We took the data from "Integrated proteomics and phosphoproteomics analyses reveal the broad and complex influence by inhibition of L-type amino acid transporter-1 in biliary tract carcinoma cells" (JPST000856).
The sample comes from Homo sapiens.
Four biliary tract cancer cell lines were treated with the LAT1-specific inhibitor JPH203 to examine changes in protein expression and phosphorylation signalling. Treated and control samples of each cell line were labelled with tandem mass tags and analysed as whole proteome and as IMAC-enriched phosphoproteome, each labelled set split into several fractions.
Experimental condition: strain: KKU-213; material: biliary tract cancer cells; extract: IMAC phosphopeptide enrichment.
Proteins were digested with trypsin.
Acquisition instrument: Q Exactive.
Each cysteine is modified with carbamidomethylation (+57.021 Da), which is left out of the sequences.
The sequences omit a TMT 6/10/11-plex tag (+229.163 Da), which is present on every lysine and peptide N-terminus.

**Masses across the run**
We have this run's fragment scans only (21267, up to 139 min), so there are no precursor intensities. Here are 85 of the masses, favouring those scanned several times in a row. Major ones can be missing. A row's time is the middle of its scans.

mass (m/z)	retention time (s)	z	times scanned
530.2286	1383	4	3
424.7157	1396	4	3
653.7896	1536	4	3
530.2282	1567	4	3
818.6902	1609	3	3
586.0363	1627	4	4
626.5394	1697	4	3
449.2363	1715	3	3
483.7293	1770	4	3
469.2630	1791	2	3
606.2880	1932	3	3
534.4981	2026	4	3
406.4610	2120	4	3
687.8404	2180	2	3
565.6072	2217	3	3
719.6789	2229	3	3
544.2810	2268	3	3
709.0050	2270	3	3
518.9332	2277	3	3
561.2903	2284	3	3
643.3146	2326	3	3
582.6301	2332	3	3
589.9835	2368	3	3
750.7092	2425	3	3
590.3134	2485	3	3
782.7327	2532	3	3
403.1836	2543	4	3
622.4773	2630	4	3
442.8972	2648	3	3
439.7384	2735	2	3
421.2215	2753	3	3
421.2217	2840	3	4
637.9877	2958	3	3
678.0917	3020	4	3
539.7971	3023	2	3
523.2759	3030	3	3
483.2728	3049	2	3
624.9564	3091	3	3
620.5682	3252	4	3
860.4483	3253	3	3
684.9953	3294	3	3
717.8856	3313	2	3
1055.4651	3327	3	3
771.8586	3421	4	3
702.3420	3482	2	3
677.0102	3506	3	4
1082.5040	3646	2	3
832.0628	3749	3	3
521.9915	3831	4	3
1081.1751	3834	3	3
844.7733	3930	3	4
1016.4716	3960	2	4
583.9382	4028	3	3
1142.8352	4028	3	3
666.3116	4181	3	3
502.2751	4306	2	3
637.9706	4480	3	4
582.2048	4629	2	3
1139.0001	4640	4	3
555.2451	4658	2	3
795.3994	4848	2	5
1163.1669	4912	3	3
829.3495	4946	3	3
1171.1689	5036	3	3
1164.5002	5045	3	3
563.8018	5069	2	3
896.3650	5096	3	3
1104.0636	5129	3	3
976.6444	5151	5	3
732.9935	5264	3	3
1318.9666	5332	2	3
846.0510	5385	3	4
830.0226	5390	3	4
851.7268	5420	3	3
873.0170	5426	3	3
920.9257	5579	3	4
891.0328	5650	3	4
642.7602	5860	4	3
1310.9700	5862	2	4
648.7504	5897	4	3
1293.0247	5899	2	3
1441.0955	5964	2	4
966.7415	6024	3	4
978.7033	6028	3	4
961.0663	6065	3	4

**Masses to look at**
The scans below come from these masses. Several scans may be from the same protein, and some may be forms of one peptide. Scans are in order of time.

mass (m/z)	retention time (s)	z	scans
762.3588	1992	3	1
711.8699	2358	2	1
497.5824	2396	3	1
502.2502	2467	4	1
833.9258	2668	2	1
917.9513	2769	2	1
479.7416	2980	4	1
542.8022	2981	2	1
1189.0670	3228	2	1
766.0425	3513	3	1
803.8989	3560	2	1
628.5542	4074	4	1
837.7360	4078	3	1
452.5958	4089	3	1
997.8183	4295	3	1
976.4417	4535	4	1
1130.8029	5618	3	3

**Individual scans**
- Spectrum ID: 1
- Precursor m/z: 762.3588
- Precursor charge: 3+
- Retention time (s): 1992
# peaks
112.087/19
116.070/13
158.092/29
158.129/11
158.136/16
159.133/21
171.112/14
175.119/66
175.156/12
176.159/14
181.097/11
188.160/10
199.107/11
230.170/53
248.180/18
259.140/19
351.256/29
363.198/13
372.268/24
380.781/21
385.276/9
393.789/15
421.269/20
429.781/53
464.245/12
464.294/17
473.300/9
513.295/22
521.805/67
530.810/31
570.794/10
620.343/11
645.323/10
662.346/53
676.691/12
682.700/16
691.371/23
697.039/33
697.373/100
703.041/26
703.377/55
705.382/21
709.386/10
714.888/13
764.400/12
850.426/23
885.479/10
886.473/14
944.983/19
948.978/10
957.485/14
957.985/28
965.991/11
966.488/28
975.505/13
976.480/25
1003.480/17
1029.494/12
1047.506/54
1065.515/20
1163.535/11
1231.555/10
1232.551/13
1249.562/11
Ion assignments: y1 (175.119), y3 (363.198), y4 (464.245), y6 (662.346), y8 (850.426), b2 2+ (372.268), b3 2+ (429.781), b5 2+ (570.794), y1-NH3 (158.092), y2-NH3 (259.140), y6-NH3 (645.323), y11-H3PO4 (1047.506), b3-NH3 2+ (421.269), b4-H3PO4 2+ (464.294), b5-H3PO4 2+ (521.805), immonium R-NH3 (112.087), cleaved tag (230.170)
Best candidate: KRDS(+79.97)DAGS(+79.97)STPTTSTR
Estimated confidence: 0.90
Next best: KRDS(+79.97)DAGSST(+79.97)PTTSTR (0.05)
The fragments leave the site open.
From: SWI/SNF-related matrix-associated actin-dependent regulator of chromatin subfamily A member 4 (SMARCA4, P51532)

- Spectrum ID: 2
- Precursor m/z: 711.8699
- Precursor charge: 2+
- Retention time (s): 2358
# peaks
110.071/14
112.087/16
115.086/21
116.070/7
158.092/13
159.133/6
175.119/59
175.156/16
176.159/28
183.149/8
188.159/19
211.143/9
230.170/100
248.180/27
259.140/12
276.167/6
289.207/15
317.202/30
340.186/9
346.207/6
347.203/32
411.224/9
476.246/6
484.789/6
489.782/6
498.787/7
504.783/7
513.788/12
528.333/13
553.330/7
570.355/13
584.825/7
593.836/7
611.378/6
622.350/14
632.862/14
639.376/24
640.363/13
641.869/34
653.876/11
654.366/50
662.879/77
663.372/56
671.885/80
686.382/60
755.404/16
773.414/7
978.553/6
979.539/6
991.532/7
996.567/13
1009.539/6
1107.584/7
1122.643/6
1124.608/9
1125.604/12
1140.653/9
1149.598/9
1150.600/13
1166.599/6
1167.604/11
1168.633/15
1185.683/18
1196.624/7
Ion assignments: y1 (175.119), y2 (276.167), y3 (347.203), y4 (476.246), y6 (686.382), b1 (317.202), b3 (570.355), y1-NH3 (158.092), y2-NH3 (259.140), y7-H3PO4 (755.404), y9-H3PO4 2+ (504.783), b3-NH3 (553.330), b4-H3PO4 (639.376), b7-H3PO4 (978.553), b7-H3PO4 2+ (489.782), a1 (289.207), precursor-H3PO4 2+ (662.879), int(PLE) (340.186), int(PLEA) (411.224), immonium R-NH3 (112.087), cleaved tag (230.170)
Best candidate: SPRS(+79.97)PLEATR
Estimated confidence: 0.99
Next best: none close
From: Zinc finger protein 592 (ZNF592, Q92610)

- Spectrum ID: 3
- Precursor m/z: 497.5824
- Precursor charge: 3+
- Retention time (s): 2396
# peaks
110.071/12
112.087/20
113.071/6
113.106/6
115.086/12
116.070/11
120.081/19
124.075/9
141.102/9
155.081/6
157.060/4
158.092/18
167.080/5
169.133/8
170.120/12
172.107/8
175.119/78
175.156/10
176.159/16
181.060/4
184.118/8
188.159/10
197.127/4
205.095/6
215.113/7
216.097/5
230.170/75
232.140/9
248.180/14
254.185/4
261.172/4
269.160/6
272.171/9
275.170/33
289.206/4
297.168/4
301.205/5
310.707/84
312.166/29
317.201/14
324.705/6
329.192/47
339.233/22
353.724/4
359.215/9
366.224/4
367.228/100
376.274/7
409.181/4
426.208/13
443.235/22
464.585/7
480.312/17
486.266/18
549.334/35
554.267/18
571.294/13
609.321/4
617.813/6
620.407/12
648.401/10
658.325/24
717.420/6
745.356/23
Ion assignments: y1 (175.119), y2 (232.140), y3 (329.192), y4 (443.235), y5 (571.294), y6 (658.325), y7 (745.356), b1 (367.228), b1 2+ (184.118), b2 (480.312), y1-NH3 (158.092), y2-NH3 (215.113), y3-NH3 (312.166), y4-NH3 (426.208), y5-NH3 (554.267), b3-H3PO4 (549.334), b3-H3PO4 2+ (275.170), b4-H3PO4 (648.401), b4-H3PO4 2+ (324.705), a1 (339.233), int(PG) (155.081), int(SQ) (216.097), immonium H (110.071), immonium R-NH3 (112.087), cleaved tag (230.170)
Best candidate: HLS(+79.97)VSSQNPGR
Estimated confidence: 0.99
Next best: none close
From: Mitogen-activated protein kinase kinase kinase 3 (MAP3K3, Q99759)

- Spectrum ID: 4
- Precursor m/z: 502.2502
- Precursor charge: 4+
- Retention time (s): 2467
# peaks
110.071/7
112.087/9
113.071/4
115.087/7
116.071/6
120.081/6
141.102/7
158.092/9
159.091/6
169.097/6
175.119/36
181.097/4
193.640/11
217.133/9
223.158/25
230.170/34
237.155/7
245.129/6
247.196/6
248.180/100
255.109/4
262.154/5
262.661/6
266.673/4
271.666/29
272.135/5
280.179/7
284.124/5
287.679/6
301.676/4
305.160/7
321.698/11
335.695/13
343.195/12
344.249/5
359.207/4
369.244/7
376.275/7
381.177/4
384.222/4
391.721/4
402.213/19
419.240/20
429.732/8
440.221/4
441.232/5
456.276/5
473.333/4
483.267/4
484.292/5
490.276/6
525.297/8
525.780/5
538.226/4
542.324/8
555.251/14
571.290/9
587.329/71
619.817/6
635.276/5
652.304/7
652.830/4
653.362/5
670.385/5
Ion assignments: y1 (175.119), y3 (419.240), y4 (490.276), y5 (587.329), y7 2+ (429.732), y10 2+ (571.290), y11 2+ (619.817), b1 2+ (193.640), b2 2+ (237.155), y1-NH3 (158.092), y2-NH3 (305.160), y3-NH3 (402.213), b2-NH3 (456.276), b3-H3PO4 (542.324), b3-H3PO4 2+ (271.666), b4-H3PO4 (670.385), b4-H3PO4 2+ (335.695), b5-H3PO4 2+ (384.222), b8-H3PO4 2+ (525.780), int(PA-CO) (141.102), int(PA) (169.097), int(PF-CO) (217.133), int(PF) (245.129), int(DR) (272.135), int(PAD) (284.124), int(PPAD) (381.177), int(PADRD) (555.251), int(PPADRD) (652.304), immonium R-NH3 (112.087), immonium F (120.081), cleaved tag (230.170)
Best candidate: RSS(+79.97)QPPADRDPAPFR
Estimated confidence: 0.90
Next best: RS(+79.97)SQPPADRDPAPFR (0.10)
The fragments leave the site open.
From: Cleavage and polyadenylation specificity factor subunit 1 (CPSF1, Q10570)

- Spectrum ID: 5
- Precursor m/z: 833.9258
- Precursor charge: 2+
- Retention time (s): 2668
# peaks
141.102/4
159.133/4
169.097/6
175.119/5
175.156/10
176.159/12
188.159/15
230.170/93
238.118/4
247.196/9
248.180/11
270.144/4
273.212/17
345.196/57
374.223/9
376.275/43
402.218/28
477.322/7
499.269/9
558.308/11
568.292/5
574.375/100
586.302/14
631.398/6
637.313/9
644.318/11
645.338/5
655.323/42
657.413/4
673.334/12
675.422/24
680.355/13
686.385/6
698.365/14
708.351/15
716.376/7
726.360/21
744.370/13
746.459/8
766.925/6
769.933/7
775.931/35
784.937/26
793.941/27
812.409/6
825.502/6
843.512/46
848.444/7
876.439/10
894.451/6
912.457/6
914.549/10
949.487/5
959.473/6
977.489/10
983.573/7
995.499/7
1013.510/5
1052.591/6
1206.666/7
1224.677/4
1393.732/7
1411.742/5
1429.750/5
Ion assignments: y1 (376.275), y2 (477.322), y3 (574.375), y4 (675.422), y5 (746.459), y6 (843.512), y7 (914.549), b1 (345.196), b2 (402.218), b3 (499.269), b4 (586.302), y4-H2O (657.413), y6-H2O (825.502), y8-H3PO4 (983.573), y11-H3PO4 (1224.677), b4-H2O (568.292), b5-H3PO4 (655.323), b6-H3PO4 (726.360), b8-H3PO4 (894.451), b9-H3PO4 (995.499), a2 (374.223), a4 (558.308), precursor-H3PO4 2+ (784.937), int(AP-CO) (141.102), int(AP) (169.097), int(PAT) (270.144), cleaved tag (230.170)
Best candidate: DGPSS(+79.97)APATPTK
Estimated confidence: 0.95
Next best: none close
From: Deubiquitinating protein VCPIP1 (VCPIP1, Q96JH7)

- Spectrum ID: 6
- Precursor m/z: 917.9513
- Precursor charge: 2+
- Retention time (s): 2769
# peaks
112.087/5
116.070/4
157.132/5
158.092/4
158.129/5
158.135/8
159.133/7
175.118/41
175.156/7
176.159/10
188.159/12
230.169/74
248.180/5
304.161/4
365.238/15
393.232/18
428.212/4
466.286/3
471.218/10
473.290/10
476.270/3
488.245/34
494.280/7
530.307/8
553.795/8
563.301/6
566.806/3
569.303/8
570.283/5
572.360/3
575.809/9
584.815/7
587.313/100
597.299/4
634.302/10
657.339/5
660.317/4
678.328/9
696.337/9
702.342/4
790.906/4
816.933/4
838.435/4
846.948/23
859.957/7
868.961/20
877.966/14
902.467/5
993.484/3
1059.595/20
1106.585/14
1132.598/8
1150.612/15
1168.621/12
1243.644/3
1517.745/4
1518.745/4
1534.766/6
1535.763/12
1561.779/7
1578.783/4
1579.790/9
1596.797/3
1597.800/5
Ion assignments: y1 (175.118), y2 (304.161), y4 (488.245), y5 (587.313), y6 (702.342), y7 (1059.595), b1 (393.232), b2 (494.280), y1-NH3 (158.092), y4-NH3 (471.218), y5-H2O (569.303), y5-NH3 (570.283), y9-H3PO4 (1243.644), b2-H2O (476.270), b3-H3PO4 (563.301), b4-H3PO4 (678.328), b6-H3PO4 (1150.612), b6-H3PO4 2+ (575.809), a1 (365.238), a2 (466.286), precursor-H3PO4 2+ (868.961), int(DK) (473.290), int(KDV) (572.360), immonium R-NH3 (112.087), cleaved tag (230.169)
Best candidate: YTS(+79.97)DKDVPSER
Estimated confidence: 0.98
Next best: none close
From: Pre-mRNA-splicing factor CWC22 homolog (CWC22, Q9HCG8)

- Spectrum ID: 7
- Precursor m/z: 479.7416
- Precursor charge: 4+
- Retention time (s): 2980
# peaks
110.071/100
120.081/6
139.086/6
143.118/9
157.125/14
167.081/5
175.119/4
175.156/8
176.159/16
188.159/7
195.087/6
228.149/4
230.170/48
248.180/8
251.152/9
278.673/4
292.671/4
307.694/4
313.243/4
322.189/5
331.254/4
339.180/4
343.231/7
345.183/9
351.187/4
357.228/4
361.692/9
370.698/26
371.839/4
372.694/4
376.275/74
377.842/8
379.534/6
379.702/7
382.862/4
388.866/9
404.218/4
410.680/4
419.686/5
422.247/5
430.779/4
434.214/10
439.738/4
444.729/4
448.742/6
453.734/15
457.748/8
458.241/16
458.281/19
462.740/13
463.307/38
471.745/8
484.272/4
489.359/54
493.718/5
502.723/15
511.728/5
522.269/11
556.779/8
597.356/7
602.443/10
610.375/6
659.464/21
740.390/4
Ion assignments: y1 (376.275), y2 (489.359), y3 (602.443), y4 (659.464), b2-H3PO4 2+ (228.149), b3-H3PO4 2+ (292.671), b5-H3PO4 2+ (419.686), b7-H3PO4 2+ (511.728), immonium H (110.071), cleaved tag (230.170)
Best candidate: S(+79.97)RESS(+79.97)PSHGLLK
Estimated confidence: 0.60
Next best: S(+79.97)RES(+79.97)SPSHGLLK (0.20); S(+79.97)RESSPS(+79.97)HGLLK (0.10)
The fragments leave the site open.
From: Deubiquitinating protein VCPIP1 (VCPIP1, Q96JH7)

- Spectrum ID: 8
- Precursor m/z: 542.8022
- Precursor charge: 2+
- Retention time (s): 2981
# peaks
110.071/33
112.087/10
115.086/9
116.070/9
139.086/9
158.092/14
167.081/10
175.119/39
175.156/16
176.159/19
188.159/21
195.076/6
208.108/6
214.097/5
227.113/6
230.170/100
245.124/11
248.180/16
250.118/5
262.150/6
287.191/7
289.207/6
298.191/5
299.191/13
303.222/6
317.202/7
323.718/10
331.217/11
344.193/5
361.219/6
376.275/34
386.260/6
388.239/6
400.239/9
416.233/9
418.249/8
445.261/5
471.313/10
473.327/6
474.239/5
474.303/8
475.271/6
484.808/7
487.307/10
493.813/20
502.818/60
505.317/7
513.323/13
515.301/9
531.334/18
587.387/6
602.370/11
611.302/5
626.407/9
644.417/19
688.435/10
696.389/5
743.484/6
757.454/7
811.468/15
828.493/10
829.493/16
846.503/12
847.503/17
Ion assignments: y1 (175.119), y2 (262.150), y3 (361.219), y4 (474.303), b1 (331.217), b3 (611.302), y1-NH3 (158.092), y2-NH3 (245.124), y3-NH3 (344.193), b3-H3PO4 (513.323), b4-H3PO4 (626.407), a1 (303.222), precursor-H3PO4 2+ (493.813), immonium R-NH3 (112.087), cleaved tag (230.170)
Best candidate: TLS(+79.97)LVSR
Estimated confidence: 0.95
Next best: none close
From: Cleavage and polyadenylation specificity factor subunit 1 (CPSF1, Q10570)

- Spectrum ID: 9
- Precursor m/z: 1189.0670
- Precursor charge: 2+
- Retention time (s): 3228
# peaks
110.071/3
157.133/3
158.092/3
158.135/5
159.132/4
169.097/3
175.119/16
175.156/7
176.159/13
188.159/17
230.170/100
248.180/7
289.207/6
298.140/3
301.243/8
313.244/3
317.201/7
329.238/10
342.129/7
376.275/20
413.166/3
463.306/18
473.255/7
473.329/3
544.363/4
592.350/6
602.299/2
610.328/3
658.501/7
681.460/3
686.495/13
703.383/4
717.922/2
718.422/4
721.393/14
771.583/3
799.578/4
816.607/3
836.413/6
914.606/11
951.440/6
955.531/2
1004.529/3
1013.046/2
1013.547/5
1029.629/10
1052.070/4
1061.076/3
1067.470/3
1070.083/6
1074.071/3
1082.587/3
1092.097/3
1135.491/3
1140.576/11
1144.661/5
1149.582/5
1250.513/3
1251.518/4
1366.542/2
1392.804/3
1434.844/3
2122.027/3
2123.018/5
Ion assignments: y1 (376.275), y2 (463.306), y3 (592.350), y4 (721.393), y5 (836.413), y6 (951.440), b1 (329.238), b2 (686.495), b3 (799.578), b4 (914.606), b5 (1029.629), b6 (1144.661), y4-H2O (703.383), y8-H3PO4 (1135.491), y9-H3PO4 (1250.513), a1 (301.243), a2 (658.501), a3 (771.583), cleaved tag (230.170), y9-H3PO4 M+1 (1251.518)
Best candidate: VKLDDDS(+79.97)DDDEESK
Estimated confidence: 0.99
Next best: none close
From: Splicing factor, suppressor of white-apricot homolog (SFSWAP, Q12872)

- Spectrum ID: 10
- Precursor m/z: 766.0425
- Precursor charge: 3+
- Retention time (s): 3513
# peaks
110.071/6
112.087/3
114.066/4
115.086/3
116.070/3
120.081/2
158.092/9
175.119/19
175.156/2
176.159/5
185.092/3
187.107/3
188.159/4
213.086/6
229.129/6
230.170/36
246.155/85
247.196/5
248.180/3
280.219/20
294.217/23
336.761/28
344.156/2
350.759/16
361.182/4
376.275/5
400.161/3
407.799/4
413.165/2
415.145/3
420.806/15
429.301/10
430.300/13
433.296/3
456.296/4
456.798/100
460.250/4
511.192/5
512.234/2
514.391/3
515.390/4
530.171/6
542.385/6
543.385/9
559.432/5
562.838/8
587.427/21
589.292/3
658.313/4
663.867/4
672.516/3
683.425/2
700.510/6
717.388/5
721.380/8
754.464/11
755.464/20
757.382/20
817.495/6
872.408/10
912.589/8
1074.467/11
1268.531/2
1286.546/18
Ion assignments: y1 (175.119), y2 (246.155), y3 (361.182), y4 (460.250), y5 (589.292), b1 (587.427), b1 2+ (294.217), b2 (700.510), b2 2+ (350.759), b4 (912.589), b4 2+ (456.798), b6 2+ (562.838), b8 2+ (663.867), b9 2+ (721.380), y1-NH3 (158.092), y2-NH3 (229.129), y3-NH3 (344.156), y6-H3PO4 (658.313), y7-H3PO4 (757.382), y8-H3PO4 (872.408), y10-H3PO4 (1074.467), y12-H3PO4 (1286.546), a1 (559.432), a2 (672.516), int(PD-CO) (185.092), int(PD) (213.086), int(DPDS) (415.145), int(PDSDD) (530.171), immonium R-NH3 (112.087), cleaved tag (230.170)
Best candidate: KIPDPDSDDVS(+79.97)EVDAR
Estimated confidence: 0.99
Next best: none close
From: SWI/SNF-related matrix-associated actin-dependent regulator of chromatin subfamily A member 4 (SMARCA4, P51532)

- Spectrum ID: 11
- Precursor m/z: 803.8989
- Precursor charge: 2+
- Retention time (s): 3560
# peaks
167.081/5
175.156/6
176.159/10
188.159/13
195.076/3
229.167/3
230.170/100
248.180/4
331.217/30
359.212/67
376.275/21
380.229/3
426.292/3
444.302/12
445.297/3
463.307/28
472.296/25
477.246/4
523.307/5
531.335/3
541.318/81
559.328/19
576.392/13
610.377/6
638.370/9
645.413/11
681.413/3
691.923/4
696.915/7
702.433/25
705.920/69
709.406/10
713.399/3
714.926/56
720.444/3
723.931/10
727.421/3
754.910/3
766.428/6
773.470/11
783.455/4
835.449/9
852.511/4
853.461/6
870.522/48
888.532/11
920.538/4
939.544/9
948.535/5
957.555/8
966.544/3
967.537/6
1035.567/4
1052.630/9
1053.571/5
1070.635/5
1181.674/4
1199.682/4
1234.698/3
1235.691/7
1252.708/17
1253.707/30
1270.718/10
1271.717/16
Ion assignments: y1 (376.275), y2 (463.307), y3 (576.392), b1 (359.212), b2 (472.296), y2-H2O (445.297), y4-H3PO4 (645.413), y5-H3PO4 (702.433), y6-H3PO4 (773.470), y7-H3PO4 (870.522), b3-H3PO4 (541.318), b4-H3PO4 (638.370), b5-H3PO4 (709.406), b6-H3PO4 (766.428), a1 (331.217), a2 (444.302), precursor-H3PO4 2+ (754.910), cleaved tag (230.170)
Best candidate: ELS(+79.97)PAGS(+79.97)ISK
Estimated confidence: 0.95
Next best: ELS(+79.97)PAGSIS(+79.97)K (0.05)
The fragments leave the site open.
From: Poly(A)-specific ribonuclease PARN (PARN, O95453)

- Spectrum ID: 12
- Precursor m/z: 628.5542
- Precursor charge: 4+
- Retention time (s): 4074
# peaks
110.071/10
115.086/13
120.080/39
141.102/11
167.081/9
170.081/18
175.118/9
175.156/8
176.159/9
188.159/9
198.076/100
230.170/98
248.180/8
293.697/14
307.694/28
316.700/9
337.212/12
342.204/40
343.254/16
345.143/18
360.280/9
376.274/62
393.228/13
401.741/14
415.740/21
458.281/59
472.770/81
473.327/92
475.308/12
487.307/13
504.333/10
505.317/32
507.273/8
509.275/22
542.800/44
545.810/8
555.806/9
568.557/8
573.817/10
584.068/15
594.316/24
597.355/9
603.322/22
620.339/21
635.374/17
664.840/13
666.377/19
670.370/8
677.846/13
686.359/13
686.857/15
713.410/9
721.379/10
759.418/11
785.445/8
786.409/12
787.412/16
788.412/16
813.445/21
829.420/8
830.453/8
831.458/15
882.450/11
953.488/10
Ion assignments: y1 (376.274), y2 (505.317), y3 (620.339), y6 2+ (472.770), b1 (343.254), b2 (458.281), b3 2+ (307.694), y2-H2O (487.307), y3-NH3 (603.322), y4-NH3 (759.418), y5-NH3 (830.453), b3-NH3 (597.355), b4-H3PO4 2+ (342.204), b5-H3PO4 2+ (415.740), b8-H3PO4 2+ (594.316), immonium F (120.080), cleaved tag (230.170)
Best candidate: LDRS(+79.97)FLEDTT(+79.97)PARDEK
Estimated confidence: 0.70
Next best: LDRS(+79.97)FLEDT(+79.97)TPARDEK (0.30)
The fragments leave the site open.
From: Rab-like protein 6 (RABL6, Q3YEC7)

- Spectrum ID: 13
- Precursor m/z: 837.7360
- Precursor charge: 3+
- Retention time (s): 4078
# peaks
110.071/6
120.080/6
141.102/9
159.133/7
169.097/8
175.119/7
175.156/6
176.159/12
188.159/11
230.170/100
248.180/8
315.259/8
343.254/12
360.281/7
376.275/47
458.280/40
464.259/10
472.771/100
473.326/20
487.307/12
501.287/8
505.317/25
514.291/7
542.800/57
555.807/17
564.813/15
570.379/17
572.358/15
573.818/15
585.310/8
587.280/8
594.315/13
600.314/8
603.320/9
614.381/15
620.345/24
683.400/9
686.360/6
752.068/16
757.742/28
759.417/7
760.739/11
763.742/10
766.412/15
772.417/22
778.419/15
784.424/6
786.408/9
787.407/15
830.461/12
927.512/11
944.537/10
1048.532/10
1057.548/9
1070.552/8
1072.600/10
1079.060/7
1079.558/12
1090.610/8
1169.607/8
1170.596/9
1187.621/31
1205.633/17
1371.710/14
Ion assignments: y1 (376.275), y2 (505.317), y3 (620.345), y6 (944.537), y6 2+ (472.771), b1 (343.254), b2 (458.280), b3 (614.381), y2-H2O (487.307), y3-NH3 (603.320), y4-NH3 (759.417), y6-NH3 (927.512), y6-NH3 2+ (464.259), y7-H3PO4 2+ (514.291), y8-H3PO4 2+ (564.813), b4-H3PO4 (683.400), b7-H3PO4 (1072.600), b8-H3PO4 (1187.621), b8-H3PO4 2+ (594.315), a1 (315.259), int(PA-CO) (141.102), int(PA) (169.097), immonium F (120.080), cleaved tag (230.170)
Best candidate: LDRS(+79.97)FLEDTT(+79.97)PARDEK
Estimated confidence: 0.80
Next best: LDRSFLEDT(+79.97)T(+79.97)PARDEK (0.15)
The fragments leave the site open.
From: Rab-like protein 6 (RABL6, Q3YEC7)

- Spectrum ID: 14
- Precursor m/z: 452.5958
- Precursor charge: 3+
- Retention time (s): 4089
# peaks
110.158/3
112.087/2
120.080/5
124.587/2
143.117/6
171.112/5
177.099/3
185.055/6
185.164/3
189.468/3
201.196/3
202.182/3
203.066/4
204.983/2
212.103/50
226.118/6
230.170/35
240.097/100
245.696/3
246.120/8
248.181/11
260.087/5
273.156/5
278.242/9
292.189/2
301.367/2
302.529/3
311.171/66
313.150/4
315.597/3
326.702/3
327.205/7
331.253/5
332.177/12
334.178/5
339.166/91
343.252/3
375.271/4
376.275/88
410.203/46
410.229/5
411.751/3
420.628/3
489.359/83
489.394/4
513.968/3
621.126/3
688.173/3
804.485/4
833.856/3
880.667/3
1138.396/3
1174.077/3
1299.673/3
Ion assignments: nothing assigned
Best candidate: unidentified

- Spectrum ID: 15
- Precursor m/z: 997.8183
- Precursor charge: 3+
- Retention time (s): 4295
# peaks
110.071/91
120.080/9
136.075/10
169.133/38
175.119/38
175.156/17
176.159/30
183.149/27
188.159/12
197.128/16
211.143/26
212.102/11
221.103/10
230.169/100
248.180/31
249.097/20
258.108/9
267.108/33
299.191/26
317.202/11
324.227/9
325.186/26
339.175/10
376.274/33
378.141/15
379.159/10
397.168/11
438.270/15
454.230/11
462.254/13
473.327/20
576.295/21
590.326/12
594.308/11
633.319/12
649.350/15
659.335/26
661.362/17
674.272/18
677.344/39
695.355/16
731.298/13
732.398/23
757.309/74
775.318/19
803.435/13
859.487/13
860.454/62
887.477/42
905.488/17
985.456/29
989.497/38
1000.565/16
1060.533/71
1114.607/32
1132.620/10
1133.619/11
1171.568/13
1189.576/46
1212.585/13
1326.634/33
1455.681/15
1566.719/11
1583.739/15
Ion assignments: y1 (175.119), y6 (590.326), y7 (661.362), y8 (732.398), y9 (803.435), y10 (860.454), y11 (989.497), y12 (1060.533), y13 (1189.576), y14 (1326.634), y15 (1455.681), y16 (1583.739), b1 (397.168), b3 (674.272), b4 (775.318), b6 (985.456), b8 (1212.585), y13-H2O (1171.568), y16-NH3 (1566.719), b2-H3PO4 (462.254), b3-H3PO4 (576.295), b4-H3PO4 (677.344), b4-H2O (757.309), b6-H3PO4 (887.477), b7-H3PO4 (1000.565), b8-H3PO4 (1114.607), int(PV-CO) (169.133), int(PL-CO) (183.149), int(PV) (197.128), int(PL) (211.143), int(NP) (212.102), int(EH-H2O) (249.097), int(QE) (258.108), int(EH) (267.108), int(PLL) (324.227), int(LNP) (325.186), int(YNT) (379.159), int(PLLN) (438.270), int(PVQE) (454.230), immonium H (110.071), immonium Y (136.075), cleaved tag (230.169)
Best candidate: S(+79.97)YNTPLLNPVQEHEAEGAAAGGTSIR
Estimated confidence: 0.99
Next best: none close
From: Proline-rich protein 5 (PRR5, P85299)

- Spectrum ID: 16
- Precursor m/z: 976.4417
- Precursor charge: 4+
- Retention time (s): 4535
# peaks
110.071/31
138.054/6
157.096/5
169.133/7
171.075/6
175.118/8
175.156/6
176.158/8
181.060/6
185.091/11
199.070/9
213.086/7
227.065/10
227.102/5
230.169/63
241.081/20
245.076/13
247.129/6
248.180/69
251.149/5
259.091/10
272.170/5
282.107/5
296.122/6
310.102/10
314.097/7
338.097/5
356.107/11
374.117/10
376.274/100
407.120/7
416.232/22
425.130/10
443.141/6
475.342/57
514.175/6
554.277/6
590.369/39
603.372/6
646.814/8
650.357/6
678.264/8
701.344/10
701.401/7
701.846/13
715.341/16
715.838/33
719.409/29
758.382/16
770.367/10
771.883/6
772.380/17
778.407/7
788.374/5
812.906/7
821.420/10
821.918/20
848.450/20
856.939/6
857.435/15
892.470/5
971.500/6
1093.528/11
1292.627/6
Ion assignments: nothing assigned
Best candidate: no confident match

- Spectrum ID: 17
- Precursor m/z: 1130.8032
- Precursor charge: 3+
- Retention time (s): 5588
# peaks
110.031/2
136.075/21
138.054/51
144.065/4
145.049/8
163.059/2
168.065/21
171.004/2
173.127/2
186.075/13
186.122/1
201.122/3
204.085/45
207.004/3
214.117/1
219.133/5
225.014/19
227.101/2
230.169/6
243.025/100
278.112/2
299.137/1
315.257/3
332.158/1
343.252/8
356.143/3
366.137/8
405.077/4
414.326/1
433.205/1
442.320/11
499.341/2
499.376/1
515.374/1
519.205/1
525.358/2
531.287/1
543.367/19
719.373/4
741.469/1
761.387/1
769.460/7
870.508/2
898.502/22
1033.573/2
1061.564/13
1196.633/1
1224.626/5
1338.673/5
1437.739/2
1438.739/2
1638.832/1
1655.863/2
Ion assignments: nothing assigned
Best candidate: no confident match

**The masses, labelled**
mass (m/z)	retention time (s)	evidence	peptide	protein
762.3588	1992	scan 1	KRDS(+79.97)DAGS(+79.97)STPTTSTR (site uncertain)	SMARCA4
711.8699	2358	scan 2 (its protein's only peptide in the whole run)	SPRS(+79.97)PLEATR	ZNF592 (rests on one peptide)
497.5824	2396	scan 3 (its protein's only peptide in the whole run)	HLS(+79.97)VSSQNPGR	MAP3K3 (rests on one peptide)
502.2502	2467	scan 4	RSS(+79.97)QPPADRDPAPFR (site uncertain)	CPSF1
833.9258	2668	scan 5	DGPSS(+79.97)APATPTK	VCPIP1
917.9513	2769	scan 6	YTS(+79.97)DKDVPSER	CWC22
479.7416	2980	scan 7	S(+79.97)RESS(+79.97)PSHGLLK (site uncertain)	VCPIP1
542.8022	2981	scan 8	TLS(+79.97)LVSR	CPSF1
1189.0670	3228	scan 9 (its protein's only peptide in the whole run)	VKLDDDS(+79.97)DDDEESK	SFSWAP (rests on one peptide)
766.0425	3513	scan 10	KIPDPDSDDVS(+79.97)EVDAR	SMARCA4
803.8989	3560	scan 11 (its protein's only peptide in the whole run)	ELS(+79.97)PAGS(+79.97)ISK (site uncertain)	PARN (rests on one peptide)
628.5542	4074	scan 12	LDRS(+79.97)FLEDTT(+79.97)PARDEK (site uncertain)	RABL6
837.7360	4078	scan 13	LDRS(+79.97)FLEDTT(+79.97)PARDEK (site uncertain)	RABL6
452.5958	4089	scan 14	unassigned	-
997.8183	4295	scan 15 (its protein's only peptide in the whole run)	S(+79.97)YNTPLLNPVQEHEAEGAAAGGTSIR	PRR5 (rests on one peptide)
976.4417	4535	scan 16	unassigned	-
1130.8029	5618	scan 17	unassigned	-

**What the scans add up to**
- Scans 1 and 10: 2 peptides of SWI/SNF-related matrix-associated actin-dependent regulator of chromatin subfamily A member 4 (SMARCA4, P51532). These scans cover residues 689-704 and 1414-1429 of its 1647 residues.
- Scans 4 and 8: 2 peptides of Cleavage and polyadenylation specificity factor subunit 1 (CPSF1, Q10570). These scans cover residues 764-778 and 1242-1248 of its 1443 residues.
- Scans 5 and 7: 2 peptides of Deubiquitinating protein VCPIP1 (VCPIP1, Q96JH7). These scans cover residues 753-764 and 994-1005 of its 1222 residues.